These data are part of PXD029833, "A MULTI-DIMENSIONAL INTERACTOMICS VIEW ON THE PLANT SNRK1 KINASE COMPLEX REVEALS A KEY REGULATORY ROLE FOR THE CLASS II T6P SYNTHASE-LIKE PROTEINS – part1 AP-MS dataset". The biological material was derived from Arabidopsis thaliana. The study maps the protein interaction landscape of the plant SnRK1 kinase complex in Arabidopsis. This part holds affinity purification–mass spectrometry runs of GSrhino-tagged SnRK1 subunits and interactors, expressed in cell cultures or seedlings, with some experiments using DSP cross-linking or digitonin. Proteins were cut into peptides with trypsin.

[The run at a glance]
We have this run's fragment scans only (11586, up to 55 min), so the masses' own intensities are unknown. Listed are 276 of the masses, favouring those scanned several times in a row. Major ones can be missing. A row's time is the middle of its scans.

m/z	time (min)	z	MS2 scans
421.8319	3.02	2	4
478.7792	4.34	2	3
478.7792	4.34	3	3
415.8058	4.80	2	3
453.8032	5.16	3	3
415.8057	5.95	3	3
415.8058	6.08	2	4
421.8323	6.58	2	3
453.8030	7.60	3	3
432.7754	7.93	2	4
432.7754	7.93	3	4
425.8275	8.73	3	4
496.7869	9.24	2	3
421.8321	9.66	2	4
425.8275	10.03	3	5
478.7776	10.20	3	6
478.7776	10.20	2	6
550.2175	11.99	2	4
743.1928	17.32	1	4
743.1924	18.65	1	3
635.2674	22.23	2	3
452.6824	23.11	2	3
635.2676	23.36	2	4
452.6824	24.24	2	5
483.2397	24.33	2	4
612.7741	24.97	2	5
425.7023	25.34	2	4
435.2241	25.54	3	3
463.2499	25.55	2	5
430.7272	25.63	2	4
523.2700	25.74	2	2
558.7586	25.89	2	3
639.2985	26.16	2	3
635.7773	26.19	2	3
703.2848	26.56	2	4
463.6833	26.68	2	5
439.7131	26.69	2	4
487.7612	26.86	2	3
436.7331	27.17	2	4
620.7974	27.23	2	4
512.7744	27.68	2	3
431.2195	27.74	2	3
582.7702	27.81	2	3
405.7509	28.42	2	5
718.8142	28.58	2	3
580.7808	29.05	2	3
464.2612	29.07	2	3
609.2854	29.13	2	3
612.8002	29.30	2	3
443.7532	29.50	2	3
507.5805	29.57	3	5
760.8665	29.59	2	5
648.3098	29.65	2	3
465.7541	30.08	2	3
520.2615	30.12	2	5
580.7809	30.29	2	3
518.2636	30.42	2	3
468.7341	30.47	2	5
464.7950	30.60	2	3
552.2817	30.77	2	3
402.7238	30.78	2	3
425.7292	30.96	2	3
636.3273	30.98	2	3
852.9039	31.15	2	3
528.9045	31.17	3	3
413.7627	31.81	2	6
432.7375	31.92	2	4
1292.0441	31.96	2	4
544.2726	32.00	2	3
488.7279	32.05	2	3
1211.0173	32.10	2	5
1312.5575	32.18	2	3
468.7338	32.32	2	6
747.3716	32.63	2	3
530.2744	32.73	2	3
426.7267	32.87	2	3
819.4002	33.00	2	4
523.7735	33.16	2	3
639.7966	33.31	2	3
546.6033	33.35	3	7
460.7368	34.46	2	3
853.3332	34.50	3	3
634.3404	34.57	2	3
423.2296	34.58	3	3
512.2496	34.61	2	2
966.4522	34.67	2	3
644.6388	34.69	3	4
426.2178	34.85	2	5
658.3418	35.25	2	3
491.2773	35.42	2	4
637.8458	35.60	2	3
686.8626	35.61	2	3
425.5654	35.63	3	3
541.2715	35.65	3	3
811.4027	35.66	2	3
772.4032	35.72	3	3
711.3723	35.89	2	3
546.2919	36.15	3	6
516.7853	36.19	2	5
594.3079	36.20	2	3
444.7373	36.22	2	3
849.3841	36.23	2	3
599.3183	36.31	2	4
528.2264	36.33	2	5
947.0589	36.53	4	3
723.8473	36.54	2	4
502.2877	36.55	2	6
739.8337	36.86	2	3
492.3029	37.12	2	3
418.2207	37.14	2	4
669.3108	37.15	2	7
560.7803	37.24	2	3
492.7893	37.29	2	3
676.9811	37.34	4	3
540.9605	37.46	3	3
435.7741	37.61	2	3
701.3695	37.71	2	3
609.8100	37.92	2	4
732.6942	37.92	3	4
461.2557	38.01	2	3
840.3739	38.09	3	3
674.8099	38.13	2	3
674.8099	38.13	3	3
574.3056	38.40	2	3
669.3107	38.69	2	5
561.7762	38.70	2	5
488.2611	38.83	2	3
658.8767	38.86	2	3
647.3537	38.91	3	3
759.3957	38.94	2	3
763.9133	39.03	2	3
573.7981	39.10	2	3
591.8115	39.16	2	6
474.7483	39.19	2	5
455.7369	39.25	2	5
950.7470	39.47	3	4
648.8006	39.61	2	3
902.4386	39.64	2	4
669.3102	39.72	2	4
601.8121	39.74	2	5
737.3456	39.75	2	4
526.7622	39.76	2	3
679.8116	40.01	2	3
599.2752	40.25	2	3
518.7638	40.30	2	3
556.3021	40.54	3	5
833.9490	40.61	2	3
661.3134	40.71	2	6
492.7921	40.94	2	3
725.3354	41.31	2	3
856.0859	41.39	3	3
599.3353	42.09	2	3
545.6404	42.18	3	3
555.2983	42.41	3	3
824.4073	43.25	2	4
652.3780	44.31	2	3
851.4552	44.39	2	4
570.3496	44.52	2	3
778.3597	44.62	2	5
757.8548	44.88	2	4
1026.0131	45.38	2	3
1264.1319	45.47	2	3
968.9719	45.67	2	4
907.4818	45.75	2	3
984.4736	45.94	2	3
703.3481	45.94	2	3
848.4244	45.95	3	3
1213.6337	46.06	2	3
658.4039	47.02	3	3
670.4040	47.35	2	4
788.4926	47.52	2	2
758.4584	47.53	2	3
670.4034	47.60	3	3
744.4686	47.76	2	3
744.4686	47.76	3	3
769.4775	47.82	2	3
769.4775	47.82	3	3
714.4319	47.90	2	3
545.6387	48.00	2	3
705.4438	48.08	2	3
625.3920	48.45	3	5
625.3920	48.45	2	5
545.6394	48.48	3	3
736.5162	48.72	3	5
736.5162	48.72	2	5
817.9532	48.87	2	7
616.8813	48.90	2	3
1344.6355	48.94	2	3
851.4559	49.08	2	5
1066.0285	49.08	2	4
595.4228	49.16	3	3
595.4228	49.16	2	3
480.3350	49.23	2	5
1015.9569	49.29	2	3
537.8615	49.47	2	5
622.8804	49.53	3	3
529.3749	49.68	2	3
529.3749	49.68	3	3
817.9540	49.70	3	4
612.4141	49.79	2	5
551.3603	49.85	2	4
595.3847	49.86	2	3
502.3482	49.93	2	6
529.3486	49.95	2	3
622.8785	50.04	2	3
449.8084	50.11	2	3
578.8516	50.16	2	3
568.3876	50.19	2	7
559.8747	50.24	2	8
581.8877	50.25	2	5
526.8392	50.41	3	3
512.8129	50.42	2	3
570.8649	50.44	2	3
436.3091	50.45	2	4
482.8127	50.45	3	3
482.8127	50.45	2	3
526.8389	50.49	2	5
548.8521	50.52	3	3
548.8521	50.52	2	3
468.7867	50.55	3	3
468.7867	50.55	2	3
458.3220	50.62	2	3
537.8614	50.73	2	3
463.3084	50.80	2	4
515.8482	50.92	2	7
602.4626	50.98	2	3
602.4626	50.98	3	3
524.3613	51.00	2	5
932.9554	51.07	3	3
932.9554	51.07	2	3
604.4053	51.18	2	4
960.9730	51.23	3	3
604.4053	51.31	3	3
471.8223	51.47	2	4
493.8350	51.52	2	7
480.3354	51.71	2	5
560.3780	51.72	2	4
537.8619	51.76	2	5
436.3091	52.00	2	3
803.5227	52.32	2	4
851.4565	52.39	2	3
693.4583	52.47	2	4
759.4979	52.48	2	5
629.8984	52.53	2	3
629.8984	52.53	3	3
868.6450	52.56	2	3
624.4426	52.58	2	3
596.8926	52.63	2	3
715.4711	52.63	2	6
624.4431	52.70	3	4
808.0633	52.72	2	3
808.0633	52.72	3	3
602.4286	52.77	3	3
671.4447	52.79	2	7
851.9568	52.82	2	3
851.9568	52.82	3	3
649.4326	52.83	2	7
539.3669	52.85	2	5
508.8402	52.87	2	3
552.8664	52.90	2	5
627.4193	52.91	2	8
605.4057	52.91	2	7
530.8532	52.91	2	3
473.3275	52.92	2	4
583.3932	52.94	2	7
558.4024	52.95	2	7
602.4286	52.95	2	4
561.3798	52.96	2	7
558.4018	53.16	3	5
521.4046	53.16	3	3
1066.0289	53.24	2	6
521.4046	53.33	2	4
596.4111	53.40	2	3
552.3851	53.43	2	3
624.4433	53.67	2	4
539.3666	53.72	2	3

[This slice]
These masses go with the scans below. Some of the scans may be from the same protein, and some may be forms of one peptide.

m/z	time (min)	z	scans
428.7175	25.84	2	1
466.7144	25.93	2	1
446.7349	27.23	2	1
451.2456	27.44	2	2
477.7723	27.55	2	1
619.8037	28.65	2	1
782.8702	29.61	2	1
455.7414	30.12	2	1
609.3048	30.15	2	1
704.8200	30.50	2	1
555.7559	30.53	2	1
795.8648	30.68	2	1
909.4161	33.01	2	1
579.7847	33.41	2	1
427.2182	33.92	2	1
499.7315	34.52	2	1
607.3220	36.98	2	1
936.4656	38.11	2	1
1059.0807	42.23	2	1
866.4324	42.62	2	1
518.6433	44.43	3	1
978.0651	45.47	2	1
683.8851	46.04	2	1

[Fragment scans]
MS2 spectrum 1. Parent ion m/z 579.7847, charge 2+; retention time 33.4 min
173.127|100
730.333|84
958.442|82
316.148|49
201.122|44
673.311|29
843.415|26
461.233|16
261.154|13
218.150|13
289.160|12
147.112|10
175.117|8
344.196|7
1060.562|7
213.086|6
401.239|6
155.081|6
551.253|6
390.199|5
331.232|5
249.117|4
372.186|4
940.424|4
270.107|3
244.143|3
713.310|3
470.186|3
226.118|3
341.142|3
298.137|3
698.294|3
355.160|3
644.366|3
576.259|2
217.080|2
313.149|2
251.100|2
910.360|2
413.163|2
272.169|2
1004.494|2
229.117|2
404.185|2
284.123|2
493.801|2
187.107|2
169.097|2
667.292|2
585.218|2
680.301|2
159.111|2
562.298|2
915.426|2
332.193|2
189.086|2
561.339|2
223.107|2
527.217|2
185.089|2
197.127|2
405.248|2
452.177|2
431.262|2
Proposed sequence: TVDIGPDAENK
Probability correct: 0.99
Next best: none found
From: Nucleolar protein (At1g63810, Q0WVM5)
Peak assignments:
173.127|100 = a2+
730.333|84 = y7+
958.442|82 = y9+
316.148|49 = b3+
201.122|44 = b2+
673.311|29 = y6+
843.415|26 = y8+
461.233|16 = y4+
261.154|13 = y2+
218.150|13 = ?
289.160|12 = ?
147.112|10 = y1+
175.117|8 = ?
344.196|7 = ?
1060.562|7 = ?
213.086|6 = internal PD
401.239|6 = ?
155.081|6 = internal GP
551.253|6 = ?
390.199|5 = y3+
331.232|5 = ?
249.117|4 = ?
372.186|4 = y3-H2O+
940.424|4 = y9-H2O+
270.107|3 = internal GPD
244.143|3 = ?
713.310|3 = y7-NH3+
470.186|3 = ?
226.118|3 = ?
341.142|3 = internal GPDA
298.137|3 = b3-H2O+
698.294|3 = ?
355.160|3 = ?
644.366|3 = ?
576.259|2 = y5+
217.080|2 = ?
313.149|2 = ?
251.100|2 = ?
910.360|2 = ?
413.163|2 = internal PDAE
272.169|2 = ?
1004.494|2 = ?
229.117|2 = internal DI
404.185|2 = ?
284.123|2 = internal PDA
493.801|2 = ?
187.107|2 = ?
169.097|2 = ?
667.292|2 = ?
585.218|2 = ?
680.301|2 = ?
159.111|2 = ?
562.298|2 = ?
915.426|2 = ?
332.193|2 = ?
189.086|2 = ?
561.339|2 = ?
223.107|2 = ?
527.217|2 = ?
185.089|2 = ?
197.127|2 = ?
405.248|2 = ?
452.177|2 = ?
431.262|2 = ?

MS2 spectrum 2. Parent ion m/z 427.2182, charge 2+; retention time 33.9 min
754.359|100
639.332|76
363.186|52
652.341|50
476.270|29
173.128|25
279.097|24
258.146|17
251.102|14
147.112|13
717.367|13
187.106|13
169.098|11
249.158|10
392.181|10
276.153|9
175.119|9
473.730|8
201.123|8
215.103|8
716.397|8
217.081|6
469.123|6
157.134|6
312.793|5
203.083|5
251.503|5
Proposed sequence: VDYLSEK
Probability correct: 0.70
Next best: VDYISEK (0.30)
The sequence fits with Ile and with Leu.
From: Eukaryotic initiation factor 4A-III homolog (EIF4A3, Q94A52)
Peak assignments for the first candidate:
754.359|100 = y6+
639.332|76 = y5+
363.186|52 = y3+
652.341|50 = ?
476.270|29 = y4+
173.128|25 = internal LS-CO
279.097|24 = internal DY
258.146|17 = y2-H2O+
251.102|14 = internal DY-CO
147.112|13 = y1+
717.367|13 = ?
187.106|13 = a2+
169.098|11 = ?
249.158|10 = ?
392.181|10 = internal DYL
276.153|9 = y2+
175.119|9 = ?
473.730|8 = ?
201.123|8 = internal LS
215.103|8 = b2+
716.397|8 = ?
217.081|6 = internal SE
469.123|6 = ?
157.134|6 = ?
312.793|5 = ?
203.083|5 = ?
251.503|5 = ?

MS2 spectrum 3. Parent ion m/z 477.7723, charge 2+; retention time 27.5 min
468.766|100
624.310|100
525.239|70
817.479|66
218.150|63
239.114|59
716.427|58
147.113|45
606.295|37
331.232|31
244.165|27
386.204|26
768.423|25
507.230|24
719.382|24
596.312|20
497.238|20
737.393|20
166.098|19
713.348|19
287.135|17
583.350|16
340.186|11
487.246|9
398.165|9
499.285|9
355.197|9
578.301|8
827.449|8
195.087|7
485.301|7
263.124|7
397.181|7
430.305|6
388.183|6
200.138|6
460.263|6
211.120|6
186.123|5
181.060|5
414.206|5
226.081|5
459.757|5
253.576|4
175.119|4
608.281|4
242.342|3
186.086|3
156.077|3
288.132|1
Proposed sequence: HTSAQVIAK
Probability correct: 0.99
Next best: none found
From: Importin N-terminal domain-containing protein (AN1_LOCUS12188, A0A654F5A9)
Peak assignments:
468.766|100 = parent-H2O++
624.310|100 = b6+
525.239|70 = b5+
817.479|66 = y8+
218.150|63 = y2+
239.114|59 = b2+
716.427|58 = y7+
147.113|45 = y1+
606.295|37 = b6-H2O+
331.232|31 = y3+
244.165|27 = ?
386.204|26 = internal SAQV
768.423|25 = ?
507.230|24 = b5-H2O+
719.382|24 = b7-H2O+
596.312|20 = a6+
497.238|20 = ?
737.393|20 = b7+
166.098|19 = ?
713.348|19 = ?
287.135|17 = internal SAQ
583.350|16 = ?
340.186|11 = ?
487.246|9 = ?
398.165|9 = ?
499.285|9 = ?
355.197|9 = ?
578.301|8 = ?
827.449|8 = ?
195.087|7 = ?
485.301|7 = ?
263.124|7 = b5++
397.181|7 = b4+
430.305|6 = y4+
388.183|6 = internal TSAQ
200.138|6 = y2-H2O+
460.263|6 = ?
211.120|6 = a2+
186.123|5 = ?
181.060|5 = ?
414.206|5 = ?
226.081|5 = ?
459.757|5 = ?
253.576|4 = ?
175.119|4 = ?
608.281|4 = ?
242.342|3 = ?
186.086|3 = ?
156.077|3 = ?
288.132|1 = ?

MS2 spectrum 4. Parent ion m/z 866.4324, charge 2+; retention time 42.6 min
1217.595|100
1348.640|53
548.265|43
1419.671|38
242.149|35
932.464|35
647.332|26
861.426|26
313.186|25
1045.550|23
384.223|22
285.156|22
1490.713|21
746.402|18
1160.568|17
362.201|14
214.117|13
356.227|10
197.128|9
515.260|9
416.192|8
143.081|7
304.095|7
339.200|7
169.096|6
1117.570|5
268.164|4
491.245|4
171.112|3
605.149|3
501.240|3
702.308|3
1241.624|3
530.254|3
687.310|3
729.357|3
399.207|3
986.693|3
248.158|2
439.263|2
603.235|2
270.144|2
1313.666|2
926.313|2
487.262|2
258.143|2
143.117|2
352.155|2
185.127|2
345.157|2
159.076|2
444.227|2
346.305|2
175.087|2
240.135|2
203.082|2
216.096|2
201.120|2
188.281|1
Proposed sequence: AAVAAMGDLADVVGENTK
Probability correct: 0.99
Next best: none found
From: Importin N-terminal domain-containing protein (AN1_LOCUS12188, A0A654F5A9)
Peak assignments:
1217.595|100 = y12+
1348.640|53 = y13+
548.265|43 = y5+
1419.671|38 = y14+
242.149|35 = b3+
932.464|35 = y9+
647.332|26 = y6+
861.426|26 = y8+
313.186|25 = b4+
1045.550|23 = y10+
384.223|22 = b5+
285.156|22 = ?
1490.713|21 = y15+
746.402|18 = y7+
1160.568|17 = y11+
362.201|14 = y3+
214.117|13 = ?
356.227|10 = a5+
197.128|9 = ?
515.260|9 = b6+
416.192|8 = ?
143.081|7 = b2+
304.095|7 = internal MGD
339.200|7 = ?
169.096|6 = ?
1117.570|5 = ?
268.164|4 = ?
491.245|4 = y4+
171.112|3 = internal AV
605.149|3 = ?
501.240|3 = ?
702.308|3 = ?
1241.624|3 = b14+
530.254|3 = y5-H2O+
687.310|3 = b8+
729.357|3 = ?
399.207|3 = ?
986.693|3 = ?
248.158|2 = y2+
439.263|2 = ?
603.235|2 = ?
270.144|2 = ?
1313.666|2 = ?
926.313|2 = ?
487.262|2 = ?
258.143|2 = ?
143.117|2 = internal AV-CO
352.155|2 = ?
185.127|2 = internal LA
345.157|2 = ?
159.076|2 = ?
444.227|2 = ?
346.305|2 = ?
175.087|2 = ?
240.135|2 = ?
203.082|2 = internal AM
216.096|2 = internal NT
201.120|2 = ?
188.281|1 = ?

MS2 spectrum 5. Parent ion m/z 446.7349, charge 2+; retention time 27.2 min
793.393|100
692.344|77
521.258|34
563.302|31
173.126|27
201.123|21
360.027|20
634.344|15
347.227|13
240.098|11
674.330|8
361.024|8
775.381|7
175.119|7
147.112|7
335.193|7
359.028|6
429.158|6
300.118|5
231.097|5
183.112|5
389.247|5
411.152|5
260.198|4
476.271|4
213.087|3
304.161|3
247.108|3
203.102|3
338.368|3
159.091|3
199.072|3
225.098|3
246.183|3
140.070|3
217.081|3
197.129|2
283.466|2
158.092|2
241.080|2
Proposed sequence: VTESETVK
Probability correct: 0.99
Next best: none found
From: SNW/SKI-interacting protein (SKIP, O80653)
Peak assignments:
793.393|100 = y7+
692.344|77 = y6+
521.258|34 = ?
563.302|31 = y5+
173.126|27 = a2+
201.123|21 = b2+
360.027|20 = ?
634.344|15 = ?
347.227|13 = y3+
240.098|11 = ?
674.330|8 = y6-H2O+
361.024|8 = ?
775.381|7 = y7-H2O+
175.119|7 = ?
147.112|7 = y1+
335.193|7 = ?
359.028|6 = ?
429.158|6 = ?
300.118|5 = ?
231.097|5 = internal TE
183.112|5 = b2-H2O+
389.247|5 = ?
411.152|5 = ?
260.198|4 = ?
476.271|4 = y4+
213.087|3 = internal TE-H2O
304.161|3 = ?
247.108|3 = ?
203.102|3 = internal TE-CO
338.368|3 = ?
159.091|3 = ?
199.072|3 = internal ES-H2O
225.098|3 = ?
246.183|3 = y2+
140.070|3 = ?
217.081|3 = internal ES
197.129|2 = ?
283.466|2 = ?
158.092|2 = ?
241.080|2 = ?

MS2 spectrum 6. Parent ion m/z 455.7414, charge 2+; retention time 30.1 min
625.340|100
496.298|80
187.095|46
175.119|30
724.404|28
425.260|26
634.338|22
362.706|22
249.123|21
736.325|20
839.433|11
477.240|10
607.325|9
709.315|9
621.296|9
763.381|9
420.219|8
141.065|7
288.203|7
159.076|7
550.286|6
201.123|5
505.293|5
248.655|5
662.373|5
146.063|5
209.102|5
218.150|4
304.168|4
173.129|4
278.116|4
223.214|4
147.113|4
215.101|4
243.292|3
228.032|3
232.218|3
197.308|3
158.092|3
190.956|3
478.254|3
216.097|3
Proposed sequence: ADVEAHLR
Probability correct: 0.99
Next best: none found
From: Cell division cycle 5-like protein (CDC5, P92948)
Peak assignments:
625.340|100 = y5+
496.298|80 = y4+
187.095|46 = ?
175.119|30 = y1+
724.404|28 = y6+
425.260|26 = y3+
634.338|22 = ?
362.706|22 = y6++
249.123|21 = ?
736.325|20 = ?
839.433|11 = y7+
477.240|10 = ?
607.325|9 = y5-H2O+
709.315|9 = ?
621.296|9 = ?
763.381|9 = ?
420.219|8 = y7++
141.065|7 = ?
288.203|7 = y2+
159.076|7 = a2+
550.286|6 = ?
201.123|5 = ?
505.293|5 = ?
248.655|5 = y4++
662.373|5 = ?
146.063|5 = ?
209.102|5 = internal AH
218.150|4 = ?
304.168|4 = y5-H2O++
173.129|4 = ?
278.116|4 = ?
223.214|4 = ?
147.113|4 = ?
215.101|4 = internal DV
243.292|3 = ?
228.032|3 = ?
232.218|3 = ?
197.308|3 = ?
158.092|3 = y1-NH3+
190.956|3 = ?
478.254|3 = ?
216.097|3 = ?

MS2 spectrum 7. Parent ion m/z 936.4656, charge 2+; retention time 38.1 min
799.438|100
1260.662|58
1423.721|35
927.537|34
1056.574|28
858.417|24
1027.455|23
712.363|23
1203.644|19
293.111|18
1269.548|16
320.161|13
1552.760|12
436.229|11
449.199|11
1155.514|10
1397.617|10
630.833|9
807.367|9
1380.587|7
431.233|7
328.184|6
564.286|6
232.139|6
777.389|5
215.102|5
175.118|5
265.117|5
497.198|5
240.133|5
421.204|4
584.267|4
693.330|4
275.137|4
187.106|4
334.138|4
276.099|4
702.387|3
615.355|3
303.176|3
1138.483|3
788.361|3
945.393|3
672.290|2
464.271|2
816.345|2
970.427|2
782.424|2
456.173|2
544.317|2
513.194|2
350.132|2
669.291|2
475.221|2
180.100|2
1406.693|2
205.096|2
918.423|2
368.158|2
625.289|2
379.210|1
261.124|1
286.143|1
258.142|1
Proposed sequence: GVYEYGFEKPSAIQQR
Probability correct: 0.99
Next best: none found
From: Eukaryotic initiation factor 4A-III homolog (EIF4A3, Q94A52)
Peak assignments:
799.438|100 = y7+
1260.662|58 = y11+
1423.721|35 = y12+
927.537|34 = y8+
1056.574|28 = y9+
858.417|24 = y14++
1027.455|23 = ?
712.363|23 = y12++
1203.644|19 = y10+
293.111|18 = internal YE
1269.548|16 = ?
320.161|13 = b3+
1552.760|12 = y13+
436.229|11 = ?
449.199|11 = b4+
1155.514|10 = ?
1397.617|10 = ?
630.833|9 = y11++
807.367|9 = ?
1380.587|7 = ?
431.233|7 = y3+
328.184|6 = ?
564.286|6 = ?
232.139|6 = ?
777.389|5 = ?
215.102|5 = ?
175.118|5 = y1+
265.117|5 = internal YE-CO
497.198|5 = internal EYGF
240.133|5 = internal EK-H2O
421.204|4 = a4+
584.267|4 = ?
693.330|4 = ?
275.137|4 = ?
187.106|4 = ?
334.138|4 = internal GFE
276.099|4 = ?
702.387|3 = y6+
615.355|3 = y5+
303.176|3 = y2+
1138.483|3 = ?
788.361|3 = a7+
945.393|3 = b8+
672.290|2 = ?
464.271|2 = y8++
816.345|2 = b7+
970.427|2 = ?
782.424|2 = ?
456.173|2 = internal YEY
544.317|2 = y4+
513.194|2 = internal YEYG
350.132|2 = internal EYG
669.291|2 = b6+
475.221|2 = ?
180.100|2 = ?
1406.693|2 = y12-NH3+
205.096|2 = internal GF
918.423|2 = ?
368.158|2 = internal YGF
625.289|2 = ?
379.210|1 = ?
261.124|1 = ?
286.143|1 = ?
258.142|1 = internal EK

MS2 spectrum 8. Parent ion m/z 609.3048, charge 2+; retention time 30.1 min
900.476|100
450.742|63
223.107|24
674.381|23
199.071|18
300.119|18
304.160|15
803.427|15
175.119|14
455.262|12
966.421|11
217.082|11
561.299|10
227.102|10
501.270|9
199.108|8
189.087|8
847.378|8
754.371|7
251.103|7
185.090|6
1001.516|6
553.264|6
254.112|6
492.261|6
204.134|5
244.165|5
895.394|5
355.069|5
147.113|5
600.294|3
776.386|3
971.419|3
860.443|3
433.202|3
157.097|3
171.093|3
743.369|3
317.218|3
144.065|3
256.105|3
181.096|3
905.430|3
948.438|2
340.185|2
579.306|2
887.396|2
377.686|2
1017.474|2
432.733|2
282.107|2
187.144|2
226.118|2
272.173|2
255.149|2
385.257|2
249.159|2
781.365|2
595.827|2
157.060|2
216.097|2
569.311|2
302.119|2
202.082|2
Proposed sequence: DTTPELKEER
Probability correct: 0.99
Next best: none found
From: a variant or close relative of Cell cycle control crn (Crooked neck) protein-like (Q8GTX9)
Peak assignments:
900.476|100 = y7+
450.742|63 = y7++
223.107|24 = ?
674.381|23 = y5+
199.071|18 = b2-H2O+
300.119|18 = b3-H2O+
304.160|15 = y2+
803.427|15 = y6+
175.119|14 = y1+
455.262|12 = ?
966.421|11 = ?
217.082|11 = b2+
561.299|10 = y4+
227.102|10 = internal PE
501.270|9 = y8++
199.108|8 = internal TP
189.087|8 = a2+
847.378|8 = ?
754.371|7 = ?
251.103|7 = ?
185.090|6 = ?
1001.516|6 = y8+
553.264|6 = ?
254.112|6 = ?
492.261|6 = y8-H2O++
204.134|5 = ?
244.165|5 = ?
895.394|5 = ?
355.069|5 = ?
147.113|5 = ?
600.294|3 = parent-H2O++
776.386|3 = ?
971.419|3 = ?
860.443|3 = ?
433.202|3 = y3+
157.097|3 = ?
171.093|3 = ?
743.369|3 = ?
317.218|3 = ?
144.065|3 = ?
256.105|3 = ?
181.096|3 = internal TP-H2O
905.430|3 = ?
948.438|2 = ?
340.185|2 = internal PEL
579.306|2 = ?
887.396|2 = ?
377.686|2 = ?
1017.474|2 = ?
432.733|2 = ?
282.107|2 = ?
187.144|2 = ?
226.118|2 = ?
272.173|2 = ?
255.149|2 = ?
385.257|2 = ?
249.159|2 = ?
781.365|2 = ?
595.827|2 = ?
157.060|2 = ?
216.097|2 = ?
569.311|2 = ?
302.119|2 = ?
202.082|2 = ?

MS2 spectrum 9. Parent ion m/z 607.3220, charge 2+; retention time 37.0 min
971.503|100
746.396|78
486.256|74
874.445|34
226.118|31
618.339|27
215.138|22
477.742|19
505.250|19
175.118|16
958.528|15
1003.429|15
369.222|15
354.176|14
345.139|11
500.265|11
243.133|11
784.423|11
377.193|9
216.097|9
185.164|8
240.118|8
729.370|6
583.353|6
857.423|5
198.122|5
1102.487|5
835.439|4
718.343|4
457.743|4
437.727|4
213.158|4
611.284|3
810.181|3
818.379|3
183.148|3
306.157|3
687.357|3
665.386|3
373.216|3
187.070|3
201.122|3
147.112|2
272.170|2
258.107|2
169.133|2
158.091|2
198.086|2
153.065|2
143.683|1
Proposed sequence: LEPQQIQAMR
Probability correct: 0.99
Next best: none found
From: Transcriptional corepressor SEUSS (SEU, Q8W234)
Peak assignments:
971.503|100 = y8+
746.396|78 = y6+
486.256|74 = y8++
874.445|34 = y7+
226.118|31 = internal PQ
618.339|27 = y5+
215.138|22 = a2+
477.742|19 = y8-NH3++
505.250|19 = y4+
175.118|16 = y1+
958.528|15 = ?
1003.429|15 = ?
369.222|15 = ?
354.176|14 = internal PQQ
345.139|11 = ?
500.265|11 = ?
243.133|11 = b2+
784.423|11 = ?
377.193|9 = y3+
216.097|9 = ?
185.164|8 = ?
240.118|8 = ?
729.370|6 = y6-NH3+
583.353|6 = ?
857.423|5 = y7-NH3+
198.122|5 = internal PQ-CO
1102.487|5 = ?
835.439|4 = ?
718.343|4 = ?
457.743|4 = ?
437.727|4 = y7++
213.158|4 = ?
611.284|3 = ?
810.181|3 = ?
818.379|3 = ?
183.148|3 = ?
306.157|3 = y2+
687.357|3 = ?
665.386|3 = ?
373.216|3 = ?
187.070|3 = ?
201.122|3 = ?
147.112|2 = ?
272.170|2 = ?
258.107|2 = ?
169.133|2 = ?
158.091|2 = y1-NH3+
198.086|2 = ?
153.065|2 = ?
143.683|1 = ?

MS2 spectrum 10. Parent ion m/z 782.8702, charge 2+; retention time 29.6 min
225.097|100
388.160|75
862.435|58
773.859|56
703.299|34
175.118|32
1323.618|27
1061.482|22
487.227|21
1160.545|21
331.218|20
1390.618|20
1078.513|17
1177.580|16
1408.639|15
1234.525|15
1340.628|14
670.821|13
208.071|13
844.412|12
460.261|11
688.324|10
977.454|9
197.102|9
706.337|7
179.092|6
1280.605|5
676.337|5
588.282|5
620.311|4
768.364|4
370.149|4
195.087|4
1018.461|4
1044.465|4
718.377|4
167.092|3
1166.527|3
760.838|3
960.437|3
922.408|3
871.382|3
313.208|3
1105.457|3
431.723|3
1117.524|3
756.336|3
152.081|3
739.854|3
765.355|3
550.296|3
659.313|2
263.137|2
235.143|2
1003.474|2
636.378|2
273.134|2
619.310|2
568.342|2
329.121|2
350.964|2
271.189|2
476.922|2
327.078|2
Proposed sequence: SHYVTDSVSEERR
Probability correct: 0.99
Next best: none found
From: Eukaryotic translation initiation factor NCBP (NCBP, Q9FK59)
Peak assignments:
225.097|100 = b2+
388.160|75 = b3+
862.435|58 = y7+
773.859|56 = parent-H2O++
703.299|34 = b6+
175.118|32 = y1+
1323.618|27 = y11-NH3+
1061.482|22 = y9-NH3+
487.227|21 = b4+
1160.545|21 = y10-NH3+
331.218|20 = y2+
1390.618|20 = b12+
1078.513|17 = y9+
1177.580|16 = y10+
1408.639|15 = ?
1234.525|15 = b11+
1340.628|14 = y11+
670.821|13 = y11++
208.071|13 = ?
844.412|12 = y7-H2O+
460.261|11 = y3+
688.324|10 = ?
977.454|9 = y8+
197.102|9 = a2+
706.337|7 = ?
179.092|6 = ?
1280.605|5 = ?
676.337|5 = y5+
588.282|5 = b5+
620.311|4 = ?
768.364|4 = ?
370.149|4 = b3-H2O+
195.087|4 = ?
1018.461|4 = ?
1044.465|4 = ?
718.377|4 = ?
167.092|3 = ?
1166.527|3 = ?
760.838|3 = ?
960.437|3 = y8-NH3+
922.408|3 = ?
871.382|3 = b8-H2O+
313.208|3 = y2-H2O+
1105.457|3 = ?
431.723|3 = y7++
1117.524|3 = ?
756.336|3 = ?
152.081|3 = ?
739.854|3 = ?
765.355|3 = ?
550.296|3 = ?
659.313|2 = y5-NH3+
263.137|2 = internal YV
235.143|2 = internal YV-CO
1003.474|2 = ?
636.378|2 = ?
273.134|2 = ?
619.310|2 = ?
568.342|2 = ?
329.121|2 = ?
350.964|2 = ?
271.189|2 = ?
476.922|2 = ?
327.078|2 = ?

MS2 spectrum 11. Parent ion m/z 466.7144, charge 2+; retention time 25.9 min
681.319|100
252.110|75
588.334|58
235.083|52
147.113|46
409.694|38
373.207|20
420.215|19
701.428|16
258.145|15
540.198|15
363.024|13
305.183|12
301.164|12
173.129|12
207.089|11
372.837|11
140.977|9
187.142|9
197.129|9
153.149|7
Proposed sequence: NHFNDGTK
Probability correct: 0.99
Next best: none found
From: Type II inositol polyphosphate 5-phosphatase 15 (IP5P15, Q84W55)
Peak assignments:
681.319|100 = y6+
252.110|75 = b2+
588.334|58 = ?
235.083|52 = b2-NH3+
147.113|46 = y1+
409.694|38 = y7++
373.207|20 = ?
420.215|19 = y4+
701.428|16 = ?
258.145|15 = ?
540.198|15 = ?
363.024|13 = ?
305.183|12 = y3+
301.164|12 = ?
173.129|12 = ?
207.089|11 = ?
372.837|11 = ?
140.977|9 = ?
187.142|9 = ?
197.129|9 = ?
153.149|7 = ?

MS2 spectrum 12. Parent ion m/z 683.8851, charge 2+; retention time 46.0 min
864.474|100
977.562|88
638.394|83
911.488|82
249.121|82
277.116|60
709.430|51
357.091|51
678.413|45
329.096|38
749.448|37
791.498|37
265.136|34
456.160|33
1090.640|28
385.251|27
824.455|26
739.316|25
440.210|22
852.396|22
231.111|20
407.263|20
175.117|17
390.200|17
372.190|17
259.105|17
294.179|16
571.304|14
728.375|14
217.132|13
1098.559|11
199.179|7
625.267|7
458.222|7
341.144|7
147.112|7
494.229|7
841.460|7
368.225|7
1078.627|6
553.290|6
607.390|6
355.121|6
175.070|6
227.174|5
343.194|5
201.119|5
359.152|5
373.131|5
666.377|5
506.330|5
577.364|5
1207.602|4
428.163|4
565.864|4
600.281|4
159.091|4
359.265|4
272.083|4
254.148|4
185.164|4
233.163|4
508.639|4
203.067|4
Proposed sequence: EFLLDAATVIFK
Probability correct: 0.98
Next best: none found
From: Uncharacterized protein (At2g41960, A0A178VTC6)
Peak assignments:
864.474|100 = y8+
977.562|88 = y9+
638.394|83 = ?
911.488|82 = ?
249.121|82 = a2+
277.116|60 = b2+
709.430|51 = ?
357.091|51 = ?
678.413|45 = y6+
329.096|38 = ?
749.448|37 = y7+
791.498|37 = ?
265.136|34 = ?
456.160|33 = ?
1090.640|28 = y10+
385.251|27 = ?
824.455|26 = ?
739.316|25 = ?
440.210|22 = ?
852.396|22 = ?
231.111|20 = ?
407.263|20 = y3+
175.117|17 = ?
390.200|17 = b3+
372.190|17 = b3-H2O+
259.105|17 = b2-H2O+
294.179|16 = y2+
571.304|14 = ?
728.375|14 = ?
217.132|13 = ?
1098.559|11 = ?
199.179|7 = internal LL-CO
625.267|7 = ?
458.222|7 = ?
341.144|7 = ?
147.112|7 = y1+
494.229|7 = ?
841.460|7 = ?
368.225|7 = ?
1078.627|6 = ?
553.290|6 = ?
607.390|6 = ?
355.121|6 = ?
175.070|6 = ?
227.174|5 = internal LL
343.194|5 = internal AATV
201.119|5 = ?
359.152|5 = internal DAAT
373.131|5 = ?
666.377|5 = ?
506.330|5 = y4+
577.364|5 = ?
1207.602|4 = ?
428.163|4 = ?
565.864|4 = ?
600.281|4 = ?
159.091|4 = ?
359.265|4 = ?
272.083|4 = ?
254.148|4 = ?
185.164|4 = ?
233.163|4 = ?
508.639|4 = ?
203.067|4 = ?
Another precursor seems to contribute: KIDEEILQEVINMGFDR/3 at m/z 683.68, with 175.117 [y1+], 494.229 [y4+], 728.375 [b6+], 739.316 [y6+], 841.460 [b7+], 852.396 [y7+], 1098.559 [b9+]

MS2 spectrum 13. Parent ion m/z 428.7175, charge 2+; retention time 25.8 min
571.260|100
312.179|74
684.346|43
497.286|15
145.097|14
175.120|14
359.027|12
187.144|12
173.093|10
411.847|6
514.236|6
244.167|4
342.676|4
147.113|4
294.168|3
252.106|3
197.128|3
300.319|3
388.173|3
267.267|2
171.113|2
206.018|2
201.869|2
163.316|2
Proposed sequence: ATIGSDHR
Probability correct: 0.99
Next best: none found
From: Ubiquitin carboxyl-terminal hydrolase-related protein (At3g47910, F4JCR3)
Peak assignments:
571.260|100 = y5+
312.179|74 = y2+
684.346|43 = y6+
497.286|15 = ?
145.097|14 = a2+
175.120|14 = y1+
359.027|12 = ?
187.144|12 = ?
173.093|10 = b2+
411.847|6 = ?
514.236|6 = y4+
244.167|4 = ?
342.676|4 = y6++
147.113|4 = ?
294.168|3 = y2-H2O+
252.106|3 = ?
197.128|3 = ?
300.319|3 = ?
388.173|3 = ?
267.267|2 = ?
171.113|2 = internal IG
206.018|2 = ?
201.869|2 = ?
163.316|2 = ?

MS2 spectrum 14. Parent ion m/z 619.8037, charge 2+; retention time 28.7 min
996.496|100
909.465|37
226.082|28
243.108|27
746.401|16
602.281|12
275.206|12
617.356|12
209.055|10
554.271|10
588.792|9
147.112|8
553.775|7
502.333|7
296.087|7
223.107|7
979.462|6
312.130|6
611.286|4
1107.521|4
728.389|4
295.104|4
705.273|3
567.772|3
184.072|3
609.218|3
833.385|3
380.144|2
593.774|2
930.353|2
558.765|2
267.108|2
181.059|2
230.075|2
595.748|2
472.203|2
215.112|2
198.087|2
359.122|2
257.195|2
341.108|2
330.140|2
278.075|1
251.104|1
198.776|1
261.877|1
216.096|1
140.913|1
Proposed sequence: NQSYEDNIKK
Probability correct: 0.99
Next best: none found
From: Eukaryotic translation initiation factor NCBP (NCBP, Q9FK59)
Peak assignments:
996.496|100 = y8+
909.465|37 = y7+
226.082|28 = b2-NH3+
243.108|27 = b2+
746.401|16 = y6+
602.281|12 = ?
275.206|12 = y2+
617.356|12 = y5+
209.055|10 = ?
554.271|10 = y9-NH3++
588.792|9 = ?
147.112|8 = y1+
553.775|7 = y9-H2O++
502.333|7 = y4+
296.087|7 = ?
223.107|7 = internal SY-CO
979.462|6 = y8-NH3+
312.130|6 = b3-H2O+
611.286|4 = parent-NH3++
1107.521|4 = y9-NH3+
728.389|4 = y6-H2O+
295.104|4 = ?
705.273|3 = ?
567.772|3 = ?
184.072|3 = ?
609.218|3 = ?
833.385|3 = ?
380.144|2 = internal SYE
593.774|2 = ?
930.353|2 = ?
558.765|2 = ?
267.108|2 = ?
181.059|2 = ?
230.075|2 = internal DN
595.748|2 = ?
472.203|2 = internal EDNI
215.112|2 = a2+
198.087|2 = internal QS-H2O
359.122|2 = ?
257.195|2 = y2-H2O+
341.108|2 = ?
330.140|2 = b3+
278.075|1 = ?
251.104|1 = internal SY
198.776|1 = ?
261.877|1 = ?
216.096|1 = internal QS
140.913|1 = ?

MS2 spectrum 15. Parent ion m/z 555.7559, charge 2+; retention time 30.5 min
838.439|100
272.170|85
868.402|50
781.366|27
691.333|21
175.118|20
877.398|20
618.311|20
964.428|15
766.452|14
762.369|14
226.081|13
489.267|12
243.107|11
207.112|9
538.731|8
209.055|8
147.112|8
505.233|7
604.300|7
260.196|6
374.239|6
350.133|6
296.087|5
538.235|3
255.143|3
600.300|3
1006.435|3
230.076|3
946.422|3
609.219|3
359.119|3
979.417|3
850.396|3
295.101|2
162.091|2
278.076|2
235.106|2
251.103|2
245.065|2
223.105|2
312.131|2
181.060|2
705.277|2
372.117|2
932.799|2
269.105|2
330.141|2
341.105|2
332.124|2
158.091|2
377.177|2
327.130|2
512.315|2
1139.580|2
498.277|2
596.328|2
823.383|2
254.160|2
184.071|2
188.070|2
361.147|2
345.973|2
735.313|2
Compared with scan 14, the neutral mass is about 128.10 Da lighter. The peaks in common include scan 14's b2+, b3+ and y1+. Shifted by that mass: that scan's y4+ to 374.239 (y3+ here), y5+ to 489.267 (y4+ here), y6+ to 618.311 (y5+ here), y7+ to 781.366 (y6+ here), y8+ to 868.402 (y7+ here).
Proposed sequence: NQSYEDNIK
Probability correct: 0.99
Next best: none found
From: Eukaryotic translation initiation factor NCBP (NCBP, Q9FK59)
Peak assignments:
838.439|100 = ?
272.170|85 = ?
868.402|50 = y7+
781.366|27 = y6+
691.333|21 = ?
175.118|20 = ?
877.398|20 = ?
618.311|20 = y5+
964.428|15 = ?
766.452|14 = ?
762.369|14 = ?
226.081|13 = b2-NH3+
489.267|12 = y4+
243.107|11 = b2+
207.112|9 = ?
538.731|8 = ?
209.055|8 = ?
147.112|8 = y1+
505.233|7 = ?
604.300|7 = ?
260.196|6 = y2+
374.239|6 = y3+
350.133|6 = ?
296.087|5 = ?
538.235|3 = ?
255.143|3 = ?
600.300|3 = y5-H2O+
1006.435|3 = ?
230.076|3 = ?
946.422|3 = ?
609.219|3 = ?
359.119|3 = internal EDN
979.417|3 = y8-NH3+
850.396|3 = y7-H2O+
295.101|2 = ?
162.091|2 = ?
278.076|2 = ?
235.106|2 = ?
251.103|2 = ?
245.065|2 = ?
223.105|2 = ?
312.131|2 = b3-H2O+
181.060|2 = ?
705.277|2 = ?
372.117|2 = ?
932.799|2 = ?
269.105|2 = ?
330.141|2 = b3+
341.105|2 = ?
332.124|2 = ?
158.091|2 = ?
377.177|2 = ?
327.130|2 = ?
512.315|2 = ?
1139.580|2 = ?
498.277|2 = ?
596.328|2 = ?
823.383|2 = ?
254.160|2 = ?
184.071|2 = ?
188.070|2 = ?
361.147|2 = ?
345.973|2 = ?
735.313|2 = ?

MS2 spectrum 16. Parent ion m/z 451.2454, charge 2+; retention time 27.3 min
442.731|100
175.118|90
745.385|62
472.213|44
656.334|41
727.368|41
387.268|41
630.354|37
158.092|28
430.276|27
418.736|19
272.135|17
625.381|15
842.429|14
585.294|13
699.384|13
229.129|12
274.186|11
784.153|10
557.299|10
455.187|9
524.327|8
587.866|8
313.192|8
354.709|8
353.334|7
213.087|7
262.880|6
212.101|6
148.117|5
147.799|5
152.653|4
Proposed sequence: RDAEIAAR
Probability correct: 0.99
Next best: none found
From: F28J9.12 protein (F28J9.12, Q9S9R7)
Peak assignments:
442.731|100 = parent-NH3++
175.118|90 = y1+
745.385|62 = y7+
472.213|44 = b4+
656.334|41 = b6+
727.368|41 = b7+
387.268|41 = ?
630.354|37 = y6+
158.092|28 = y1-NH3+
430.276|27 = y4+
418.736|19 = ?
272.135|17 = b2+
625.381|15 = ?
842.429|14 = ?
585.294|13 = b5+
699.384|13 = ?
229.129|12 = y2-NH3+
274.186|11 = ?
784.153|10 = ?
557.299|10 = a5+
455.187|9 = b4-NH3+
524.327|8 = ?
587.866|8 = ?
313.192|8 = ?
354.709|8 = ?
353.334|7 = ?
213.087|7 = ?
262.880|6 = ?
212.101|6 = ?
148.117|5 = ?
147.799|5 = ?
152.653|4 = ?

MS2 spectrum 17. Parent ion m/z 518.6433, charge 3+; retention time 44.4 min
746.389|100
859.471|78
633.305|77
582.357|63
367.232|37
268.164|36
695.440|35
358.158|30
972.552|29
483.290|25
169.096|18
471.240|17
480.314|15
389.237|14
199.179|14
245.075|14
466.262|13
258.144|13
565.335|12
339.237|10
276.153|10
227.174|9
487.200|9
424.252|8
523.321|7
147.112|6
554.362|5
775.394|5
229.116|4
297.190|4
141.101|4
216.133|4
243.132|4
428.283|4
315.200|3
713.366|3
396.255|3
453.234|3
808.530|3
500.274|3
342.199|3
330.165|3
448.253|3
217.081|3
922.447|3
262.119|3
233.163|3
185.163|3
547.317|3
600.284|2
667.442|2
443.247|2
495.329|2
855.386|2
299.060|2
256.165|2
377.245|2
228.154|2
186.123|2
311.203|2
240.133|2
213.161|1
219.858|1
Proposed sequence: SKPAVVILIDELEK
Probability correct: 0.99
Next best: none found
From: hypothetical protein (At1g27090, A0A178W3A8)
Peak assignments:
746.389|100 = y6+
859.471|78 = y7+
633.305|77 = y5+
582.357|63 = b6+
367.232|37 = internal PAVV
268.164|36 = internal PAV
695.440|35 = b7+
358.158|30 = internal IDE
972.552|29 = y8+
483.290|25 = b5+
169.096|18 = internal PA
471.240|17 = internal LIDE
480.314|15 = internal PAVVI
389.237|14 = y3+
199.179|14 = internal IL-CO
245.075|14 = internal DE
466.262|13 = b5-NH3+
258.144|13 = y2-H2O+
565.335|12 = b6-NH3+
339.237|10 = ?
276.153|10 = y2+
227.174|9 = internal IL
487.200|9 = internal DELE
424.252|8 = ?
523.321|7 = ?
147.112|6 = y1+
554.362|5 = a6+
775.394|5 = ?
229.116|4 = internal ID
297.190|4 = internal KPA
141.101|4 = internal PA-CO
216.133|4 = b2+
243.132|4 = internal EL
428.283|4 = ?
315.200|3 = ?
713.366|3 = ?
396.255|3 = b8-NH3++
453.234|3 = ?
808.530|3 = b8+
500.274|3 = y4-H2O+
342.199|3 = internal LID
330.165|3 = ?
448.253|3 = ?
217.081|3 = internal DE-CO
922.447|3 = ?
262.119|3 = ?
233.163|3 = ?
185.163|3 = ?
547.317|3 = ?
600.284|2 = ?
667.442|2 = a7+
443.247|2 = ?
495.329|2 = ?
855.386|2 = ?
299.060|2 = ?
256.165|2 = ?
377.245|2 = ?
228.154|2 = ?
186.123|2 = ?
311.203|2 = ?
240.133|2 = ?
213.161|1 = ?
219.858|1 = ?

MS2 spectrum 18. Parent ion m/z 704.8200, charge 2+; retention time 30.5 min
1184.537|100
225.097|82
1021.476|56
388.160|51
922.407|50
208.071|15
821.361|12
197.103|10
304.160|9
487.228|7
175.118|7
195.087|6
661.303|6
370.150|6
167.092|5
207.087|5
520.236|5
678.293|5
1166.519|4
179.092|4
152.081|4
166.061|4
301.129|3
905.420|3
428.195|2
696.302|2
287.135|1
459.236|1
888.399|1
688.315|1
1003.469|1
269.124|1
Relative to scan 10, the neutral mass is about 156.10 Da lighter. Recurring here: scan 10's b2+, b3+, b4+ and y1+. Moved by the same mass: scan 10's y3+ to 304.160 (y2+ here), y5+ to 520.236 (y4+ here), y8+ to 821.361 (y7+ here), y9+ to 922.407 (y8+ here), y10+ to 1021.476 (y9+ here).
Proposed sequence: SHYVTDSVSEER
Probability correct: 0.99
Next best: none found
From: Eukaryotic translation initiation factor NCBP (NCBP, Q9FK59)
Peak assignments:
1184.537|100 = y10+
225.097|82 = b2+
1021.476|56 = y9+
388.160|51 = b3+
922.407|50 = y8+
208.071|15 = ?
821.361|12 = y7+
197.103|10 = a2+
304.160|9 = y2+
487.228|7 = b4+
175.118|7 = y1+
195.087|6 = ?
661.303|6 = y11++
370.150|6 = b3-H2O+
167.092|5 = ?
207.087|5 = b2-H2O+
520.236|5 = y4+
678.293|5 = ?
1166.519|4 = y10-H2O+
179.092|4 = ?
152.081|4 = ?
166.061|4 = ?
301.129|3 = internal HY
905.420|3 = ?
428.195|2 = ?
696.302|2 = parent-NH3++
287.135|1 = y2-NH3+
459.236|1 = a4+
888.399|1 = ?
688.315|1 = ?
1003.469|1 = y9-H2O+
269.124|1 = ?

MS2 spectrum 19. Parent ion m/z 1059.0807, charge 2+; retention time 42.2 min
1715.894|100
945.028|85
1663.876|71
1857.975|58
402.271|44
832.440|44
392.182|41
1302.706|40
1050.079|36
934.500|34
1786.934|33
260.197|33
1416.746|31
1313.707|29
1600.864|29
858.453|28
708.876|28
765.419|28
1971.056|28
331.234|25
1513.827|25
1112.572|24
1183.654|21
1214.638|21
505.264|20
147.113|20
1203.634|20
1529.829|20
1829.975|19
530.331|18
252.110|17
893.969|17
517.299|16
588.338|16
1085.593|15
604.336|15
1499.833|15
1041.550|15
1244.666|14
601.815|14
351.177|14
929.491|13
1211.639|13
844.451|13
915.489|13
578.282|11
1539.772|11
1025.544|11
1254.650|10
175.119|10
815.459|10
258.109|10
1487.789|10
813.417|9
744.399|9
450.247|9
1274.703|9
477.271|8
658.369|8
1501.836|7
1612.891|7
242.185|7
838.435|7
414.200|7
Proposed sequence: LDYLVSSRPTAVNLADAALK
Probability correct: 0.99
Next best: none found
From: Methylthioribose-1-phosphate isomerase (At2g05830, Q9ZUG4)
Peak assignments:
1715.894|100 = b16+
945.028|85 = y18++
1663.876|71 = ?
1857.975|58 = b18+
402.271|44 = y4+
832.440|44 = ?
392.182|41 = b3+
1302.706|40 = b12+
1050.079|36 = parent-H2O++
934.500|34 = b8+
1786.934|33 = b17+
260.197|33 = y2+
1416.746|31 = b13+
1313.707|29 = ?
1600.864|29 = b15+
858.453|28 = b16++
708.876|28 = b13++
765.419|28 = b14++
1971.056|28 = b19+
331.234|25 = y3+
1513.827|25 = y15+
1112.572|24 = ?
1183.654|21 = ?
1214.638|21 = ?
505.264|20 = b4+
147.113|20 = y1+
1203.634|20 = b11+
1529.829|20 = b14+
1829.975|19 = a18+
530.331|18 = ?
252.110|17 = ?
893.969|17 = b17++
517.299|16 = y5+
588.338|16 = y6+
1085.593|15 = ?
604.336|15 = b5+
1499.833|15 = ?
1041.550|15 = ?
1244.666|14 = ?
601.815|14 = ?
351.177|14 = ?
929.491|13 = b18++
1211.639|13 = ?
844.451|13 = ?
915.489|13 = ?
578.282|11 = ?
1539.772|11 = ?
1025.544|11 = ?
1254.650|10 = ?
175.119|10 = ?
815.459|10 = y8+
258.109|10 = internal ADA
1487.789|10 = ?
813.417|9 = ?
744.399|9 = ?
450.247|9 = ?
1274.703|9 = a12+
477.271|8 = a4+
658.369|8 = ?
1501.836|7 = a14+
1612.891|7 = y16+
242.185|7 = y2-H2O+
838.435|7 = ?
414.200|7 = internal NLAD

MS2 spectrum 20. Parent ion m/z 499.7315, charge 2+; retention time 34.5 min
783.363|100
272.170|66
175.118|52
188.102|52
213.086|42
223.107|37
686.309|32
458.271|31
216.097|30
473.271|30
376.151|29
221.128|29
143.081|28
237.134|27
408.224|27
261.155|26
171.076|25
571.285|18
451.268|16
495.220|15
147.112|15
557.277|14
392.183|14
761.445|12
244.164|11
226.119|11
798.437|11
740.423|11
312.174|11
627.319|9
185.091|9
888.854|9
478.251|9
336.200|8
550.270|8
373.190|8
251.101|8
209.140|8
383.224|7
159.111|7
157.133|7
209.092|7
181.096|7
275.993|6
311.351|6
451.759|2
Proposed sequence: NTPDYFNK
Probability correct: 0.99
Next best: none found
From: DNA replication licensing factor MCM6 (MCM6, F4KAB8)
Peak assignments:
783.363|100 = y6+
272.170|66 = ?
175.118|52 = ?
188.102|52 = a2+
213.086|42 = ?
223.107|37 = ?
686.309|32 = y5+
458.271|31 = ?
216.097|30 = b2+
473.271|30 = ?
376.151|29 = internal PDY
221.128|29 = ?
143.081|28 = ?
237.134|27 = ?
408.224|27 = y3+
261.155|26 = y2+
171.076|25 = ?
571.285|18 = y4+
451.268|16 = ?
495.220|15 = ?
147.112|15 = y1+
557.277|14 = ?
392.183|14 = y6++
761.445|12 = ?
244.164|11 = ?
226.119|11 = ?
798.437|11 = ?
740.423|11 = ?
312.174|11 = ?
627.319|9 = ?
185.091|9 = ?
888.854|9 = ?
478.251|9 = ?
336.200|8 = ?
550.270|8 = ?
373.190|8 = ?
251.101|8 = ?
209.140|8 = ?
383.224|7 = ?
159.111|7 = ?
157.133|7 = ?
209.092|7 = ?
181.096|7 = ?
275.993|6 = ?
311.351|6 = ?
451.759|2 = ?

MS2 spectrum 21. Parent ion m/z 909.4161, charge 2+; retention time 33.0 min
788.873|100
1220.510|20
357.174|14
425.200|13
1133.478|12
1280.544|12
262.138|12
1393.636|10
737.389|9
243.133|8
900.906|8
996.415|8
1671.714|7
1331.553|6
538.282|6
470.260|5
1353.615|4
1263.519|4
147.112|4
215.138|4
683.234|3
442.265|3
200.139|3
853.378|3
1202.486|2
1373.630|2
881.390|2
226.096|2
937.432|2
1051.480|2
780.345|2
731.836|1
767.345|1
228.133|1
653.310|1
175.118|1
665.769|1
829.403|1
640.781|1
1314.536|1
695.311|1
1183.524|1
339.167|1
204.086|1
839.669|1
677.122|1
Proposed sequence: IENLQSHDNNDIYDK
Probability correct: 0.99
Next best: none found
From: Importin subunit alpha-3 (IMPA3, O04294)
Peak assignments:
788.873|100 = ?
1220.510|20 = y10+
357.174|14 = b3+
425.200|13 = y3+
1133.478|12 = y9+
1280.544|12 = b11+
262.138|12 = y2+
1393.636|10 = b12+
737.389|9 = ?
243.133|8 = b2+
900.906|8 = parent-NH3++
996.415|8 = y8+
1671.714|7 = b14+
1331.553|6 = y11-NH3+
538.282|6 = y4+
470.260|5 = b4+
1353.615|4 = ?
1263.519|4 = b11-NH3+
147.112|4 = y1+
215.138|4 = a2+
683.234|3 = ?
442.265|3 = a4+
200.139|3 = internal NL-CO
853.378|3 = ?
1202.486|2 = y10-H2O+
1373.630|2 = ?
881.390|2 = y7+
226.096|2 = ?
937.432|2 = b8+
1051.480|2 = b9+
780.345|2 = ?
731.836|1 = ?
767.345|1 = y6+
228.133|1 = internal NL
653.310|1 = y5+
175.118|1 = ?
665.769|1 = ?
829.403|1 = ?
640.781|1 = b11++
1314.536|1 = ?
695.311|1 = ?
1183.524|1 = ?
339.167|1 = b3-H2O+
204.086|1 = ?
839.669|1 = ?
677.122|1 = ?

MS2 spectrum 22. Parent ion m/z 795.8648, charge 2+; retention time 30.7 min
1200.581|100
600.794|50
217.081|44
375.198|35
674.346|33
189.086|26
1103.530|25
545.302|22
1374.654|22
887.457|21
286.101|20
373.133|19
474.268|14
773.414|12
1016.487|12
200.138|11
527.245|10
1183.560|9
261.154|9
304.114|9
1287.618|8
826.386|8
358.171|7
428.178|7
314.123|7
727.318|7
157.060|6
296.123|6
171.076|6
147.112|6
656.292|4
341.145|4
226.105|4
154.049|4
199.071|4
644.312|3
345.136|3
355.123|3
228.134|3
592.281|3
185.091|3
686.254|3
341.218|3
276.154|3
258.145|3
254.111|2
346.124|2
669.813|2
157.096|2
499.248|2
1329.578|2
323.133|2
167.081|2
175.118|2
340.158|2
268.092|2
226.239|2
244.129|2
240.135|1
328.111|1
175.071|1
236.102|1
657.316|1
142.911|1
Proposed sequence: SESSPSENVEAVNNK
Probability correct: 0.99
Next best: none found
From: Ubiquitin carboxyl-terminal hydrolase-related protein (At3g47910, F4JCR3)
Peak assignments:
1200.581|100 = y11+
600.794|50 = y11++
217.081|44 = b2+
375.198|35 = y3+
674.346|33 = y6+
189.086|26 = a2+
1103.530|25 = y10+
545.302|22 = y5+
1374.654|22 = y13+
887.457|21 = y8+
286.101|20 = b3-H2O+
373.133|19 = b4-H2O+
474.268|14 = y4+
773.414|12 = y7+
1016.487|12 = y9+
200.138|11 = ?
527.245|10 = internal PSENV
1183.560|9 = y11-NH3+
261.154|9 = y2+
304.114|9 = b3+
1287.618|8 = y12+
826.386|8 = ?
358.171|7 = y3-NH3+
428.178|7 = internal PSEN
314.123|7 = ?
727.318|7 = ?
157.060|6 = internal SS-H2O
296.123|6 = ?
171.076|6 = ?
147.112|6 = y1+
656.292|4 = ?
341.145|4 = ?
226.105|4 = ?
154.049|4 = ?
199.071|4 = b2-H2O+
644.312|3 = y12++
345.136|3 = ?
355.123|3 = ?
228.134|3 = ?
592.281|3 = y11-NH3++
185.091|3 = internal SP
686.254|3 = b7-H2O+
341.218|3 = ?
276.154|3 = ?
258.145|3 = ?
254.111|2 = ?
346.124|2 = ?
669.813|2 = ?
157.096|2 = internal SP-CO
499.248|2 = ?
1329.578|2 = ?
323.133|2 = ?
167.081|2 = internal SP-H2O
175.118|2 = ?
340.158|2 = ?
268.092|2 = ?
226.239|2 = ?
244.129|2 = y2-NH3+
240.135|1 = ?
328.111|1 = ?
175.071|1 = internal SS
236.102|1 = ?
657.316|1 = y6-NH3+
142.911|1 = ?

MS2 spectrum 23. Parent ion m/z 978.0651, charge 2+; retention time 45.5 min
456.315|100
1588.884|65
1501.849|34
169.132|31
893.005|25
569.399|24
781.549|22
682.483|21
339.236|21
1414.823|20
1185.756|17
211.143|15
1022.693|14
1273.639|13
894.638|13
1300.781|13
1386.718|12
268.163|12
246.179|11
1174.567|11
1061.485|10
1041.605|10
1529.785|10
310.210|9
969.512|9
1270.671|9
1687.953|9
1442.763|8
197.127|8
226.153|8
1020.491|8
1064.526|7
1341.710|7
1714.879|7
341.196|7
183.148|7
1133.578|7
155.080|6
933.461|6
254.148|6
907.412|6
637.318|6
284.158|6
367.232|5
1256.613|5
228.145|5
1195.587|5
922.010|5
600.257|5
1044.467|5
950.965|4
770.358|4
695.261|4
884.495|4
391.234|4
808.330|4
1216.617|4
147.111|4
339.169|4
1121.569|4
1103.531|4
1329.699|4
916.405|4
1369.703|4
Proposed sequence: LGPVSSNDYQIVLLPLVK
Probability correct: 0.99
Next best: none found
From: Ubiquitin carboxyl-terminal hydrolase-related protein (At3g47910, F4JCR3)
Peak assignments:
456.315|100 = y4+
1588.884|65 = y14+
1501.849|34 = y13+
169.132|31 = internal PV-CO
893.005|25 = y16++
569.399|24 = y5+
781.549|22 = y7+
682.483|21 = y6+
339.236|21 = a4+
1414.823|20 = y12+
1185.756|17 = y10+
211.143|15 = internal LP
1022.693|14 = y9+
1273.639|13 = b12+
894.638|13 = y8+
1300.781|13 = y11+
1386.718|12 = b13+
268.163|12 = b3+
246.179|11 = y2+
1174.567|11 = b11+
1061.485|10 = b10+
1041.605|10 = ?
1529.785|10 = ?
310.210|9 = internal PLV
969.512|9 = ?
1270.671|9 = ?
1687.953|9 = y15+
1442.763|8 = ?
197.127|8 = internal PV
226.153|8 = ?
1020.491|8 = ?
1064.526|7 = ?
1341.710|7 = ?
1714.879|7 = ?
341.196|7 = ?
183.148|7 = internal LP-CO
1133.578|7 = ?
155.080|6 = internal GP
933.461|6 = ?
254.148|6 = internal GPV
907.412|6 = ?
637.318|6 = ?
284.158|6 = internal PVS
367.232|5 = b4+
1256.613|5 = b12-NH3+
228.145|5 = ?
1195.587|5 = ?
922.010|5 = ?
600.257|5 = internal PVSSND
1044.467|5 = ?
950.965|4 = ?
770.358|4 = b8+
695.261|4 = ?
884.495|4 = y16-NH3++
391.234|4 = ?
808.330|4 = ?
1216.617|4 = ?
147.111|4 = y1+
339.169|4 = ?
1121.569|4 = ?
1103.531|4 = ?
1329.699|4 = ?
916.405|4 = b9-NH3+
1369.703|4 = b13-NH3+

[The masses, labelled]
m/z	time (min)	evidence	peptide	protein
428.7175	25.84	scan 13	ATIGSDHR	Ubiquitin carboxyl-terminal hydrolase-related protein (F4JCR3)
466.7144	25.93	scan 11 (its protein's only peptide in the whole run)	NHFNDGTK	IP5P15 (rests on one peptide)
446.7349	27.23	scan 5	VTESETVK	SKIP
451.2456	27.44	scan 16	RDAEIAAR	F28J9.12
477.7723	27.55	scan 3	HTSAQVIAK	Importin N-terminal domain-containing protein (A0A654F5A9)
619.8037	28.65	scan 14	NQSYEDNIKK	NCBP
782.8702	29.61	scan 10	SHYVTDSVSEERR	NCBP
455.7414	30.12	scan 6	ADVEAHLR	CDC5
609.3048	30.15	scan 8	DTTPELKEER	a variant or close relative of Cell cycle control crn (Crooked neck) protein-like (Q8GTX9)
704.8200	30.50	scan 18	SHYVTDSVSEER	NCBP
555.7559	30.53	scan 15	NQSYEDNIK	NCBP
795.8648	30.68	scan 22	SESSPSENVEAVNNK	Ubiquitin carboxyl-terminal hydrolase-related protein (F4JCR3)
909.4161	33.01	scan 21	IENLQSHDNNDIYDK	IMPA3
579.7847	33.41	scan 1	TVDIGPDAENK	Nucleolar protein (Q0WVM5)
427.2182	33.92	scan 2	VDYLSEK (I or L uncertain)	EIF4A3
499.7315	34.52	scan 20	NTPDYFNK	MCM6
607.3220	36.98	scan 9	LEPQQIQAMR	SEU
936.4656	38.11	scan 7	GVYEYGFEKPSAIQQR	EIF4A3
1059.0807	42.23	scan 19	LDYLVSSRPTAVNLADAALK	At2g05830
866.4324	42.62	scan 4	AAVAAMGDLADVVGENTK	Importin N-terminal domain-containing protein (A0A654F5A9)
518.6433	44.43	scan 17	SKPAVVILIDELEK	hypothetical protein (A0A178W3A8)
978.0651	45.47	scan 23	LGPVSSNDYQIVLLPLVK	Ubiquitin carboxyl-terminal hydrolase-related protein (F4JCR3)
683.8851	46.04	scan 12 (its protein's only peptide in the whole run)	EFLLDAATVIFK	Uncharacterized protein (A0A178VTC6) (rests on one peptide)

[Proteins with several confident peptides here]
- Scans 2 and 7: 2 peptides of Eukaryotic initiation factor 4A-III homolog (EIF4A3, Q94A52). These scans cover residues 49-64 and 287-293 of its 408 residues.
- Scans 3 and 4: 2 peptides of Importin N-terminal domain-containing protein (AN1_LOCUS12188, A0A654F5A9). These scans cover residues 110-118 and 815-832 of its 872 residues.
- Scans 10, 14, 15 and 18: 4 peptides of Eukaryotic translation initiation factor NCBP (NCBP, Q9FK59). These scans cover residues 22-34 and 62-71 of its 221 residues.
- Scans 13, 22 and 23: 3 peptides of Ubiquitin carboxyl-terminal hydrolase-related protein (At3g47910, F4JCR3). These scans cover residues 282-296, 885-902 and 971-978 of its 1607 residues.